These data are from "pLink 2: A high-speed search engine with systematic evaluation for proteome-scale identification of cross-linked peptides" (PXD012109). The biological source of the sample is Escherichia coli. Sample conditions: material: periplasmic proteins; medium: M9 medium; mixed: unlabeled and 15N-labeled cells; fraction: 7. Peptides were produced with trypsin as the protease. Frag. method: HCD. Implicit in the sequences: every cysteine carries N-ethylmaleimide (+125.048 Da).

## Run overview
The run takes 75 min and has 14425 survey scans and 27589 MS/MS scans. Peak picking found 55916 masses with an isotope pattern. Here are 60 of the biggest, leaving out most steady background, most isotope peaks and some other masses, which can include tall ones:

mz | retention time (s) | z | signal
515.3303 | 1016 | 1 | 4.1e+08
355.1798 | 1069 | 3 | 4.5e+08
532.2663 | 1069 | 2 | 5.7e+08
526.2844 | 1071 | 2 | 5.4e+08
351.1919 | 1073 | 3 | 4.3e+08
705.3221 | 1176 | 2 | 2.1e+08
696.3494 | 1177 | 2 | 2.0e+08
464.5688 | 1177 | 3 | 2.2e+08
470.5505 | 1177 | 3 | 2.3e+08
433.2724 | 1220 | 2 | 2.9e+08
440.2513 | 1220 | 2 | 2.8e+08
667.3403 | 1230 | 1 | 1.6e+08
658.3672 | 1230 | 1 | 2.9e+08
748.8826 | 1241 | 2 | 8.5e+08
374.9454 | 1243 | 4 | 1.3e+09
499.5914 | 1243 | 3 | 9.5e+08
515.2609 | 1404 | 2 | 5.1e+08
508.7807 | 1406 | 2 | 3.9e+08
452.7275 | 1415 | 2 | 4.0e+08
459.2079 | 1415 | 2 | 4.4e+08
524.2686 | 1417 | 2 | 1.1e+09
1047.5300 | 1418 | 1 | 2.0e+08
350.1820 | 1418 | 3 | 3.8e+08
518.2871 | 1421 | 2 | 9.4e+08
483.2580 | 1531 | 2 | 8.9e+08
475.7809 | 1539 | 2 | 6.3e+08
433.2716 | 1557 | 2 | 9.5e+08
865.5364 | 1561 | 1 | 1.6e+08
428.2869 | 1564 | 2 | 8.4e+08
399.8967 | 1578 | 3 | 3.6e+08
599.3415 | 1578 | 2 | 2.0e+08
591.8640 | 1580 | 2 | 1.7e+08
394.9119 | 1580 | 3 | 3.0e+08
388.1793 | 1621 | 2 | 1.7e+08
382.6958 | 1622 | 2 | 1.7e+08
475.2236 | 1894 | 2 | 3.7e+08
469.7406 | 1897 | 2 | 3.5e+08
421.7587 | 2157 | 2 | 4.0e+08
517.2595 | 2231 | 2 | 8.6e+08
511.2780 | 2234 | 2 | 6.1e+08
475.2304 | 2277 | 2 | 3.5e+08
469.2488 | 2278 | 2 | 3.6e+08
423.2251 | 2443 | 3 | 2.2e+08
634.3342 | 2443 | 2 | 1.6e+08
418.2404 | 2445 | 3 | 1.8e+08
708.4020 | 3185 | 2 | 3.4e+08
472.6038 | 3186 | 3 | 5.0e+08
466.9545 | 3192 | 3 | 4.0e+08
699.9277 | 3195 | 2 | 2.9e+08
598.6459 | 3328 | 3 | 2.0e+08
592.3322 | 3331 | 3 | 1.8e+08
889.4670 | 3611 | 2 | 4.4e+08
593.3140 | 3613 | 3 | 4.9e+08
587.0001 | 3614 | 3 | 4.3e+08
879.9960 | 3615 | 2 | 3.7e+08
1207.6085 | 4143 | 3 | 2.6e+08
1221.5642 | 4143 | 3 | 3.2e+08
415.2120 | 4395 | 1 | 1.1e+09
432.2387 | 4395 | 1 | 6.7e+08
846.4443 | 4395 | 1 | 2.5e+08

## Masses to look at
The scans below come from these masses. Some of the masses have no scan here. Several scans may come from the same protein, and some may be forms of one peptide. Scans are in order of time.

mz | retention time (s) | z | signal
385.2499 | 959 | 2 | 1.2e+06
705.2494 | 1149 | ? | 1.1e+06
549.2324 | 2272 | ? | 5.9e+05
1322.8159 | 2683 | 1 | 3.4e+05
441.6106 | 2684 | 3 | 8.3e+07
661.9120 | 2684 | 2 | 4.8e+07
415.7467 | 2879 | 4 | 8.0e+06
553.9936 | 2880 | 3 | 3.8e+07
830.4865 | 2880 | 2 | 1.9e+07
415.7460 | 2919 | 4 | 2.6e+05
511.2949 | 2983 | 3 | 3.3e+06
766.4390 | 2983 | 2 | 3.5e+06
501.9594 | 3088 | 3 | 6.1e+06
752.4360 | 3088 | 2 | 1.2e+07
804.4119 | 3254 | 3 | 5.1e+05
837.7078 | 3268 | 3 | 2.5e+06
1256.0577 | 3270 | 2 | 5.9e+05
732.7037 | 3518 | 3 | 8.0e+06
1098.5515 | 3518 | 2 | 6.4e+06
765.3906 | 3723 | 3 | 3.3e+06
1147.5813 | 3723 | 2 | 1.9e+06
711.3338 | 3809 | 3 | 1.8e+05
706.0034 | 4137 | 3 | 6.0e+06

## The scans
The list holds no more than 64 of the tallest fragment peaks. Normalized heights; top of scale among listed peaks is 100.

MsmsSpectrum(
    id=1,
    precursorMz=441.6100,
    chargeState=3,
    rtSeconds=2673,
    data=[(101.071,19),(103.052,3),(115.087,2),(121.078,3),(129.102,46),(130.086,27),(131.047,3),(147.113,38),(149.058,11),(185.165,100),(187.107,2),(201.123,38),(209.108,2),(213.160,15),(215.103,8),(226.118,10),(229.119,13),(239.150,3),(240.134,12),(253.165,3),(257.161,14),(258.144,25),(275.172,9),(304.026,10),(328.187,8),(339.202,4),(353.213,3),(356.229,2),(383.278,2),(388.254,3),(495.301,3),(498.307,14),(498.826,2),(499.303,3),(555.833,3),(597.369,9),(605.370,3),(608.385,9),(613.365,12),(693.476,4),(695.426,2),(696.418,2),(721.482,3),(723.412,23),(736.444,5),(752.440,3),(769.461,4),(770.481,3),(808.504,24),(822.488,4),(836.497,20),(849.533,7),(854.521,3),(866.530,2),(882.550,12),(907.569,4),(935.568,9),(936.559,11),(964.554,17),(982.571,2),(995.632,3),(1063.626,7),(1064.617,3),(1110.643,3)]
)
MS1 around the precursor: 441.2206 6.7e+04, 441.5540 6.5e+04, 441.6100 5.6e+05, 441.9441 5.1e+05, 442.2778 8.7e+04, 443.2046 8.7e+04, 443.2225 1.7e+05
Candidate: IVDLLRPQLQK
Confidence in the match: secure, 99%
Not ruled out: none
From: Iron uptake system component EfeO (efeO, P0AB24)
Explained peaks:
147.11 y1
275.17 y2
388.25 y3
613.37 y5
769.46 y6
882.55 y7
995.63 y8
1110.64 y9
555.83 y9²⁺
605.37 y10²⁺
213.16 b2
328.19 b3
935.57 b8
129.10 y1-H2O
130.09 y1-NH3
257.16 y2-H2O
258.14 y2-NH3
752.44 y6-NH3
185.17 a2
907.57 a8
187.11 internal VD-CO
201.12 internal DL-CO
215.10 internal VD
226.12 internal PQ
229.12 internal DL
339.20 internal PQL
383.28 internal LLR
495.30 internal LRPQ
101.07 imm. Q

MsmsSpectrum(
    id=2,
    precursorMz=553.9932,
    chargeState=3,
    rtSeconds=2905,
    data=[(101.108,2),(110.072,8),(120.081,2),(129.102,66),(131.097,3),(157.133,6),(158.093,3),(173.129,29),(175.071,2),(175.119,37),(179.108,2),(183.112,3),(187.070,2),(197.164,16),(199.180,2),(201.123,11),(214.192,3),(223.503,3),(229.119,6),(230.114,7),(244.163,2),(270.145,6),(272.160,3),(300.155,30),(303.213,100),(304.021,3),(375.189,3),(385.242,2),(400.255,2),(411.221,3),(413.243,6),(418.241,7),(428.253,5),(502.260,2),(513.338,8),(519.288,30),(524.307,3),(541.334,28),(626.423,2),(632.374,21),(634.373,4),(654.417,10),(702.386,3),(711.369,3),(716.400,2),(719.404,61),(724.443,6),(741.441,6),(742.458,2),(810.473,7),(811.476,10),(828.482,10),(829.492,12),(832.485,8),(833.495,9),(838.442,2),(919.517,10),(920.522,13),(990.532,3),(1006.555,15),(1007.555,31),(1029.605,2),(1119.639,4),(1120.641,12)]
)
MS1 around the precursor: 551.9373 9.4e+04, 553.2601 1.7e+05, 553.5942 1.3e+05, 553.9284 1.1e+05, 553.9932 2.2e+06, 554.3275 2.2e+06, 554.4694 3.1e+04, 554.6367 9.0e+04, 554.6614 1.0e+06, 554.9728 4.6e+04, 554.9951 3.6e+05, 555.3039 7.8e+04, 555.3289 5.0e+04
Candidate: KIDAIISSLSITDKR
Confidence in the match: secure, 99%
Not ruled out: none
From: Lysine/arginine/ornithine-binding periplasmic protein (argT, P09551)
Explained peaks:
175.12 y1
303.21 y2
418.24 y3
519.29 y4
632.37 y5
719.40 y6
832.49 y7
919.52 y8
1006.56 y9
1119.64 y10
179.11 b3²⁺
428.25 b4
541.33 b5
654.42 b6
741.44 b7
828.48 b8
158.09 y1-NH3
502.26 y4-NH3
702.39 y6-NH3
411.22 b4-NH3
524.31 b5-NH3
810.47 b8-H2O
101.11 a1
214.19 a2
400.26 a4
513.34 a5
626.42 a6
173.13 internal IS-CO
175.07 internal SS
183.11 internal IS-H2O
187.07 internal DA
201.12 internal IS
229.12 internal ID
300.16 internal IDA
375.19 internal SSLS
385.24 internal AIIS

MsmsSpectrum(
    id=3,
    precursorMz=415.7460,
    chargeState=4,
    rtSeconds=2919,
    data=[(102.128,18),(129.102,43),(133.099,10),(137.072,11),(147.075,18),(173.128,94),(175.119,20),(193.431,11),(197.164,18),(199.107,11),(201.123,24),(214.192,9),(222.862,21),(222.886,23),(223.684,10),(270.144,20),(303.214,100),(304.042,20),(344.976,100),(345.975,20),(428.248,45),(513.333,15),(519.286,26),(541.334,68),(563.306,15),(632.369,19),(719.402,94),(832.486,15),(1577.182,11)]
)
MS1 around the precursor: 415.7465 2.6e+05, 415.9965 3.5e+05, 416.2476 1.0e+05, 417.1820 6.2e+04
The same neutral mass as scan 2, at another charge and at about the same time. The peaks in common include that scan's b4, b5, y1, y2, y4, y5, y6 and y7.
Candidate: KIDAIISSLSITDKR
Confidence in the match: secure, 99%
Not ruled out: none
From: Lysine/arginine/ornithine-binding periplasmic protein (argT, P09551)
Explained peaks:
175.12 y1
303.21 y2
519.29 y4
632.37 y5
719.40 y6
832.49 y7
428.25 b4
541.33 b5
214.19 a2
173.13 internal IS-CO
201.12 internal IS

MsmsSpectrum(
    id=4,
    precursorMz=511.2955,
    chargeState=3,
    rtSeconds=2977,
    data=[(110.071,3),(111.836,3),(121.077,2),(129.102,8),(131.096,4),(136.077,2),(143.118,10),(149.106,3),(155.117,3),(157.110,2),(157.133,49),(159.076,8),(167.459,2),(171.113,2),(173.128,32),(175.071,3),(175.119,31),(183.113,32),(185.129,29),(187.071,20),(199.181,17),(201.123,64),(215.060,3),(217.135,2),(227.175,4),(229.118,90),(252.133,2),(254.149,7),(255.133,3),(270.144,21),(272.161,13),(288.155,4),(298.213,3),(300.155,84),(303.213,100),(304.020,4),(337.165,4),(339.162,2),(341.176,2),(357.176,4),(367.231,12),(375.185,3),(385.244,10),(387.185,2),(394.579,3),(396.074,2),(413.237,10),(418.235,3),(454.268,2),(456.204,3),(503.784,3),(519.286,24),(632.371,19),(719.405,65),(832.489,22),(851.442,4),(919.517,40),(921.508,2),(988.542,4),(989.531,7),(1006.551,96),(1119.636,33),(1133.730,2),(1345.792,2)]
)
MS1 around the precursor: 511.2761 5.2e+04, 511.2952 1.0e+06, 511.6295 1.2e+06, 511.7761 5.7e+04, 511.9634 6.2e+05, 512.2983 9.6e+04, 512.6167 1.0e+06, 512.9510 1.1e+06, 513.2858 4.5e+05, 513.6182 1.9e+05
Compared with scan 3, this peptide measures about 128.09 Da lighter. Shared peaks include that scan's y1, y2, y4, y5, y6 and y7. Shifted by that mass: that scan's b4 to 300.16 (b3 here), b5 to 413.24 (b4 here).
Candidate: IDAIISSLSITDKR
Confidence in the match: secure, 99%
Not ruled out: none
From: Lysine/arginine/ornithine-binding periplasmic protein (argT, P09551)
Explained peaks:
175.12 y1
303.21 y2
519.29 y4
632.37 y5
719.41 y6
832.49 y7
919.52 y8
1006.55 y9
503.78 y9²⁺
1119.64 y10
229.12 b2
300.16 b3
413.24 b4
988.54 y9-H2O
989.53 y9-NH3
201.12 a2
272.16 a3
385.24 a4
157.13 internal AI-CO
159.08 internal DA-CO
175.07 internal SS
185.13 internal AI
187.07 internal DA
199.18 internal II-CO
227.18 internal II
270.14 internal ISS-H2O
288.16 internal ISS
298.21 internal AII
375.19 internal SSLS

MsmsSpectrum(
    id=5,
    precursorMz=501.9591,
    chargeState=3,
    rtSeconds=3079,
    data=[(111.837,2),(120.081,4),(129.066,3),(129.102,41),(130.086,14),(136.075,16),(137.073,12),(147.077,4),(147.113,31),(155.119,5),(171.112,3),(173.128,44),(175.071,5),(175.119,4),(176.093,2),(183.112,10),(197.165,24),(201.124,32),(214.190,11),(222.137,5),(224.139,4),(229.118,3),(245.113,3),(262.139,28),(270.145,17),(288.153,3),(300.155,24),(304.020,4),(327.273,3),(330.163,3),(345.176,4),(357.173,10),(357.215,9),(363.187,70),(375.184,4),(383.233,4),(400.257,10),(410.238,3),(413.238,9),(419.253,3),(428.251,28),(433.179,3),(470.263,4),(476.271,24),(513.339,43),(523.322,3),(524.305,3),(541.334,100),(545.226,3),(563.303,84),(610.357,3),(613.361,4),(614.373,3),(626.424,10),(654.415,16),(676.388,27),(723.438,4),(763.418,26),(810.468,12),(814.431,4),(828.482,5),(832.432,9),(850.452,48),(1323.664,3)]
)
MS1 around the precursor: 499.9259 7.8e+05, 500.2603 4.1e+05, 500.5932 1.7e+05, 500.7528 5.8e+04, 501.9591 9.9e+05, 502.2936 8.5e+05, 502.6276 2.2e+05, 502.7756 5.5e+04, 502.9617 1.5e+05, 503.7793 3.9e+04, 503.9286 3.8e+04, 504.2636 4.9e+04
Relative to scan 3, the neutral mass is about 156.10 Da lighter. Recurring here: that scan's b4 and b5. Shifted by that mass: that scan's y2 to 147.11 (y1 here), y4 to 363.19 (y3 here), y5 to 476.27 (y4 here), y6 to 563.30 (y5 here), y7 to 676.39 (y6 here).
Candidate: KIDAIISSLSITDK
Confidence in the match: secure, 99%
Not ruled out: none
From: Lysine/arginine/ornithine-binding periplasmic protein (argT, P09551)
Explained peaks:
147.11 y1
262.14 y2
363.19 y3
476.27 y4
563.30 y5
676.39 y6
763.42 y7
850.45 y8
357.22 b3
428.25 b4
541.33 b5
654.42 b6
828.48 b8
129.10 y1-H2O
130.09 y1-NH3
245.11 y2-NH3
345.18 y3-H2O
410.24 b4-H2O
523.32 b5-H2O
524.31 b5-NH3
723.44 b7-H2O
810.47 b8-H2O
613.36 b12-NH3²⁺
214.19 a2
400.26 a4
513.34 a5
626.42 a6
147.08 internal SS-CO
173.13 internal IS-CO
175.07 internal SS
183.11 internal IS-H2O
201.12 internal IS
229.12 internal ID
270.15 internal ISS-H2O
288.15 internal ISS
300.16 internal IDA
330.16 internal ITD
375.18 internal SSLS
413.24 internal IDAI

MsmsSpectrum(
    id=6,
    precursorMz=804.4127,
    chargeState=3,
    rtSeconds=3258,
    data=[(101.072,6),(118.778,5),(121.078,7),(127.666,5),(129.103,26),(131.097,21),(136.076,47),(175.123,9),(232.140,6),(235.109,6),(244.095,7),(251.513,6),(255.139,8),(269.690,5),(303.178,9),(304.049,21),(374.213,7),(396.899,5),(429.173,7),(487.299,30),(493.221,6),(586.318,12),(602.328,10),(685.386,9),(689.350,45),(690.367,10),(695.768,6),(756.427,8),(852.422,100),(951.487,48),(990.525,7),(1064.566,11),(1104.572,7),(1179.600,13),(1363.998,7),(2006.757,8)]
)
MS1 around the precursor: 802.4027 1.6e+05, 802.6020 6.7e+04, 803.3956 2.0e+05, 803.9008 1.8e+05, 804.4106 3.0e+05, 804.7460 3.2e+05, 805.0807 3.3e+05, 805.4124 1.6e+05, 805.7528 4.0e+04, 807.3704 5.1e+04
Candidate: SKGVDVVAYANQDLVYSDLAAGR
Confidence in the match: secure, 99%
Not ruled out: none
From: Lysine/arginine/ornithine-binding periplasmic protein (argT, P09551)
Explained peaks:
232.14 y2
303.18 y3
374.21 y4
487.30 y5
602.33 y6
689.35 y7
852.42 y8
951.49 y9
1064.57 y10
1179.60 y11
586.32 b6
685.39 b7
756.43 b8
990.53 b10
1104.57 b11
235.11 internal AY
244.10 internal QD
429.17 internal ANQD
101.07 imm. Q
136.08 imm. Y

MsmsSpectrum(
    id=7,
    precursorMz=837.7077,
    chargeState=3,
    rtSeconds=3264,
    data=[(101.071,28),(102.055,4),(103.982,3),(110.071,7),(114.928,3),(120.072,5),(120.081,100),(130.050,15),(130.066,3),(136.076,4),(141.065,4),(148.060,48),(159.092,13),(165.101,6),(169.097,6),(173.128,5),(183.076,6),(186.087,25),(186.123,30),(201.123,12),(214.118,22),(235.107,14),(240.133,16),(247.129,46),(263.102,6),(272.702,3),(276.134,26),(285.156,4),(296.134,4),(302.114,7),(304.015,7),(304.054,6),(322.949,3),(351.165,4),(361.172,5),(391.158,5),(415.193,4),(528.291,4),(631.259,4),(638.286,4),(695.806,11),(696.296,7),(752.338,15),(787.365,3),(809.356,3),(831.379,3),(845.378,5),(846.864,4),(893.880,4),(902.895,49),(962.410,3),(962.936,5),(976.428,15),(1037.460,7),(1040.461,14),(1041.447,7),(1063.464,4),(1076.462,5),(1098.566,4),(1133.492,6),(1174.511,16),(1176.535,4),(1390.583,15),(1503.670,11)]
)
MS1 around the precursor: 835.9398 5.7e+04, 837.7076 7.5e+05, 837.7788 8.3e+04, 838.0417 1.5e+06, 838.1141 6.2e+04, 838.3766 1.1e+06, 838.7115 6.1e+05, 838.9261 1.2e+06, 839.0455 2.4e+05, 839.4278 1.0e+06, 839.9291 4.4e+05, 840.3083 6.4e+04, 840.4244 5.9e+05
Candidate: ISGEEDRYSHTDLWDFQANVE
Confidence in the match: secure, 99%
Not ruled out: none
From: Iron uptake system component EfeO (efeO, P0AB24)
Explained peaks:
148.06 y1
247.13 y2
361.17 y3
201.12 b2
631.26 b6
787.37 b7
1037.46 b9
1174.51 b10
638.29 b11²⁺
1390.58 b12
695.81 b12²⁺
1503.67 b13
752.34 b13²⁺
845.38 b14²⁺
902.90 b15²⁺
976.43 b16²⁺
1040.46 b17²⁺
130.05 y1-H2O
240.13 b3-H2O
893.88 b15-H2O²⁺
173.13 a2
186.09 internal AN
186.12 internal NV-CO
214.12 internal NV
235.11 internal DF-CO
263.10 internal DF
276.13 internal FQ
285.16 internal ANV
302.11 internal WD
101.07 imm. Q
102.06 imm. E
110.07 imm. H
120.08 imm. F
136.08 imm. Y
159.09 imm. W

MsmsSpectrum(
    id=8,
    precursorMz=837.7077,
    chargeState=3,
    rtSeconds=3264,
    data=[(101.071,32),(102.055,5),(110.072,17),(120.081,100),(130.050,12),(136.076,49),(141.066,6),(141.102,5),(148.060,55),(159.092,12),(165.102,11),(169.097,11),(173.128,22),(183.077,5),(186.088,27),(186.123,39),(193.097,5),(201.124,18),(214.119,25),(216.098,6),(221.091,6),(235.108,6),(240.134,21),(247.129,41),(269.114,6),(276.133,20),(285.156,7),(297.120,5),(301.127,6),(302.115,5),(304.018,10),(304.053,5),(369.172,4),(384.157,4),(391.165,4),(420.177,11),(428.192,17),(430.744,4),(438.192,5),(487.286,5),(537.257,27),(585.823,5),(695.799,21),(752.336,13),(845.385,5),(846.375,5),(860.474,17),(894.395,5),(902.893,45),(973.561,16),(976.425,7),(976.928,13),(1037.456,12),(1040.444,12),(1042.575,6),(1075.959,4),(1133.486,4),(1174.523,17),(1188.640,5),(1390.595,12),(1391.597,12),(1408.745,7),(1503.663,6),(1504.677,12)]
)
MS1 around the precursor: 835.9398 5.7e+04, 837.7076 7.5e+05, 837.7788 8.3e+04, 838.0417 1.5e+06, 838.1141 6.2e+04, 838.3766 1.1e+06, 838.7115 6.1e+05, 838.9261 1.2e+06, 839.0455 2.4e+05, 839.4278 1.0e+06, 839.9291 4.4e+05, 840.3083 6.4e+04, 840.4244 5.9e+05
Same precursor as scan 7 and at about the same time. The peaks in common include scan 7's b13, b13²⁺, b14²⁺, b15²⁺, b16²⁺, b17²⁺, y1 and y2.
Candidate: ISGEEDRYSHTDLWDFQANVE
Confidence in the match: secure, 99%
Not ruled out: none
From: Iron uptake system component EfeO (efeO, P0AB24)
Explained peaks:
148.06 y1
247.13 y2
201.12 b2
1037.46 b9
1174.52 b10
1390.60 b12
695.80 b12²⁺
1503.66 b13
752.34 b13²⁺
845.39 b14²⁺
902.89 b15²⁺
976.43 b16²⁺
1040.44 b17²⁺
1075.96 b18²⁺
130.05 y1-H2O
240.13 b3-H2O
369.17 b4-H2O
894.40 b15-NH3²⁺
173.13 a2
186.09 internal AN
186.12 internal NV-CO
214.12 internal NV
276.13 internal FQ
285.16 internal ANV
302.12 internal WD
101.07 imm. Q
102.06 imm. E
110.07 imm. H
120.08 imm. F
136.08 imm. Y
159.09 imm. W
976.93 b16²⁺+i
1391.60 b12+i

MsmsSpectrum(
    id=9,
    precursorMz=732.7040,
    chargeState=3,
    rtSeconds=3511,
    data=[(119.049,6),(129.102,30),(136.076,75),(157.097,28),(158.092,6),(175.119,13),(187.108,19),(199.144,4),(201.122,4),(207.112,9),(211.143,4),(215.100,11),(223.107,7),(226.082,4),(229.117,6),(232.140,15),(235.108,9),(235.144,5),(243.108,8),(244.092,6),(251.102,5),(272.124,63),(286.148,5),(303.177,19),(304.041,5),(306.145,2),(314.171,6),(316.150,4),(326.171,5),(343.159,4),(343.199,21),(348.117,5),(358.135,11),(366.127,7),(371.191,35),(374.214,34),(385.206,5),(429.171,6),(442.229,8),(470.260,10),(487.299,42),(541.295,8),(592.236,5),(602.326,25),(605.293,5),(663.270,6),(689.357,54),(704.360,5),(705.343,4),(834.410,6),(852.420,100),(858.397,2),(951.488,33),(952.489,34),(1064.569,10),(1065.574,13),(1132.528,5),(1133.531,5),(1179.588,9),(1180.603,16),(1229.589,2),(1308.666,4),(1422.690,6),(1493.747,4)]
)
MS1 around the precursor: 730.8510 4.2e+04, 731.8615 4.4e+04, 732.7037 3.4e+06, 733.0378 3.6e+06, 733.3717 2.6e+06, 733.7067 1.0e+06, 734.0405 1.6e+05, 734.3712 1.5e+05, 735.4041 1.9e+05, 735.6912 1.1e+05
Compared with scan 6, this peptide measures about 215.13 Da lighter. Recurring here: scan 6's y4, y5, y6, y7, y8, y9, y10 and y11. Moved by the same mass: that scan's b6 to 371.19 (b4 here), b7 to 470.26 (b5 here), b8 to 541.30 (b6 here).
Candidate: GVDVVAYANQDLVYSDLAAGR
Confidence in the match: secure, 99%
Not ruled out: none
From: Lysine/arginine/ornithine-binding periplasmic protein (argT, P09551)
Explained peaks:
175.12 y1
232.14 y2
303.18 y3
374.21 y4
487.30 y5
602.33 y6
689.36 y7
852.42 y8
951.49 y9
1064.57 y10
1179.59 y11
157.10 b2
272.12 b3
371.19 b4
470.26 b5
541.30 b6
704.36 b7
1132.53 b11
158.09 y1-NH3
286.15 y3-NH3
834.41 y8-H2O
129.10 a2
343.20 a4
187.11 internal VD-CO
199.14 internal VV
201.12 internal DL-CO
207.11 internal AY-CO
215.10 internal VD
223.11 internal YS-CO
229.12 internal DL
235.11 internal AY
243.11 internal NQ
244.09 internal QD
251.10 internal YS
306.15 internal AYA
314.17 internal VDV
316.15 internal SDL
348.12 internal YSD-H2O
358.14 internal NQD
366.13 internal YSD
385.21 internal DVVA
429.17 internal ANQD
136.08 imm. Y
952.49 y9+i
1133.53 b11+i

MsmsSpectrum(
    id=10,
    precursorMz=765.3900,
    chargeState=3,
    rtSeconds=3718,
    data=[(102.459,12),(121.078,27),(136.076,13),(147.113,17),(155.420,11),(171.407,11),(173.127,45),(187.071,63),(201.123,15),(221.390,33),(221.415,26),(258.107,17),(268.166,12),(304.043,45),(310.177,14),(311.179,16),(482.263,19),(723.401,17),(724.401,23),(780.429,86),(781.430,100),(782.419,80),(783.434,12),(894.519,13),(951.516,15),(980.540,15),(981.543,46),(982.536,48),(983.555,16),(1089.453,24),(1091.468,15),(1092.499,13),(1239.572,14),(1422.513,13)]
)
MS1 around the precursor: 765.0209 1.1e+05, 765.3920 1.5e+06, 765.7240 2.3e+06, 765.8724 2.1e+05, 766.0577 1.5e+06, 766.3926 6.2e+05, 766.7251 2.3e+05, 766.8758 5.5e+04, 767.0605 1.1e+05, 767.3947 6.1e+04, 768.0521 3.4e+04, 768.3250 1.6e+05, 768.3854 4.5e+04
Candidate: GEATADAAQSDALLSLGGAITAYK
Confidence in the match: probable, 90%
Not ruled out: none
From: Iron uptake system component EfeO (efeO, P0AB24)
Explained peaks:
147.11 y1
310.18 y2
482.26 y4
723.40 y7
780.43 y8
980.54 y10
187.07 b2
258.11 b3
136.08 imm. Y

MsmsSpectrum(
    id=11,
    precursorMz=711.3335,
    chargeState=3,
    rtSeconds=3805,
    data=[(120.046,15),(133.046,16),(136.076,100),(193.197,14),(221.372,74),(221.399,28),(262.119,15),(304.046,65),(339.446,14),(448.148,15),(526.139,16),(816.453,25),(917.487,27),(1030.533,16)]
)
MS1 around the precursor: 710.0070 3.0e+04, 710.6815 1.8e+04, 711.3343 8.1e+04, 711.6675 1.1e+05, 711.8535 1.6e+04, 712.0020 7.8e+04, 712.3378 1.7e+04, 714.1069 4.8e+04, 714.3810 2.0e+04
Candidate: GM[Oxidation]DQYAEQLYTDVVDLQK
Confidence in the match: uncertain, 60%
Not ruled out: anything else (uncertain, 40%)
From: Iron uptake system component EfeO (efeO, P0AB24), if the peptide is right
Explained peaks:
816.45 y7
917.49 y8
448.15 b4
136.08 imm. Y

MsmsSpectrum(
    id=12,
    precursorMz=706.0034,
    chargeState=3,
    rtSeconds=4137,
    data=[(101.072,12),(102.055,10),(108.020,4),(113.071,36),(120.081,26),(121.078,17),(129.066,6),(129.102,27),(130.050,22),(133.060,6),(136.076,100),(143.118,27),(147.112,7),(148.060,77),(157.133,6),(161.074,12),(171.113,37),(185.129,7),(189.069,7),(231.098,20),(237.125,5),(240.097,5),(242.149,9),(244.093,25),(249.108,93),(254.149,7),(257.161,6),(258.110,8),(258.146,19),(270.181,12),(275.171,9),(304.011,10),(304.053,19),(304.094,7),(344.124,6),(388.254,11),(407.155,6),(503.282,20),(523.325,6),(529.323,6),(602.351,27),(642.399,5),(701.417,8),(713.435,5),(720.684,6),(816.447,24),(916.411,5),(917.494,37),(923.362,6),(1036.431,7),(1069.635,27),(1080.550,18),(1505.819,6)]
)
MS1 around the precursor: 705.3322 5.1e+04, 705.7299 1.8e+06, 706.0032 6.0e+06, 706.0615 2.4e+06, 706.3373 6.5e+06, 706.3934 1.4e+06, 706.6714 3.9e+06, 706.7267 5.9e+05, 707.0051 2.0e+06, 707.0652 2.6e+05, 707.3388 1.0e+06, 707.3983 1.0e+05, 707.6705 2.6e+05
Candidate: GMDQYAEQLYTDVVDLQK
Confidence in the match: secure, 99%
Not ruled out: none
From: Iron uptake system component EfeO (efeO, P0AB24)
Explained peaks:
147.11 y1
275.17 y2
388.25 y3
503.28 y4
602.35 y5
701.42 y6
816.45 y7
917.49 y8
1080.55 y9
189.07 b2
304.09 b3
923.36 b8
1036.43 b9
129.10 y1-H2O
257.16 y2-H2O
258.15 y2-NH3
161.07 a2
407.16 internal DQY
101.07 imm. Q
102.06 imm. E
136.08 imm. Y

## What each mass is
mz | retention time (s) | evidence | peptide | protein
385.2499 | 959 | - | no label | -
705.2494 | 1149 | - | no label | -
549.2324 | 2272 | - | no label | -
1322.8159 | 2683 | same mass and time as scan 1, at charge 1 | IVDLLRPQLQK | efeO
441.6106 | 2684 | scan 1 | IVDLLRPQLQK | efeO
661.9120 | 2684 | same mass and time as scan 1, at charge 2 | IVDLLRPQLQK | efeO
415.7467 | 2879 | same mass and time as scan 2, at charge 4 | KIDAIISSLSITDKR | argT
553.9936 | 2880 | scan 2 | KIDAIISSLSITDKR | argT
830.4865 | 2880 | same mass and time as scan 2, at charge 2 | KIDAIISSLSITDKR | argT
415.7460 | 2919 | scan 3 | KIDAIISSLSITDKR | argT
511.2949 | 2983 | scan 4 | IDAIISSLSITDKR | argT
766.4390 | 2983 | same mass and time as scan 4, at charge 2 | IDAIISSLSITDKR | argT
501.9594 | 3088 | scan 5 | KIDAIISSLSITDK | argT
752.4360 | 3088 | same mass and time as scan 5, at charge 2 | KIDAIISSLSITDK | argT
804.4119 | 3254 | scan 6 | SKGVDVVAYANQDLVYSDLAAGR | argT
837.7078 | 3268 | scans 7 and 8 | ISGEEDRYSHTDLWDFQANVE | efeO
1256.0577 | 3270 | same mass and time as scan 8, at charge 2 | ISGEEDRYSHTDLWDFQANVE | efeO
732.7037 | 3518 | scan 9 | GVDVVAYANQDLVYSDLAAGR | argT
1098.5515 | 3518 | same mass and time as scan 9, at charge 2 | GVDVVAYANQDLVYSDLAAGR | argT
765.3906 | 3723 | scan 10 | GEATADAAQSDALLSLGGAITAYK | efeO
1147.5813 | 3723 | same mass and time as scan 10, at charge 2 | GEATADAAQSDALLSLGGAITAYK | efeO
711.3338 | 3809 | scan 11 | GM[Oxidation]DQYAEQLYTDVVDLQK (uncertain) | efeO, if the peptide is right
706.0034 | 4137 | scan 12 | GMDQYAEQLYTDVVDLQK | efeO

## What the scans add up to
- Scans 1, 7, 8, 10 and 12: 4 peptides of Iron uptake system component EfeO (efeO, P0AB24). These scans cover residues 117-140, 231-248, 276-296 and 301-311 of its 375 residues. Scan 11 may belong here too.
- Scans 2, 3, 4, 5, 6 and 9: 5 peptides of Lysine/arginine/ornithine-binding periplasmic protein (argT, P09551). These scans cover residues 85-99 and 154-176 of its 260 residues.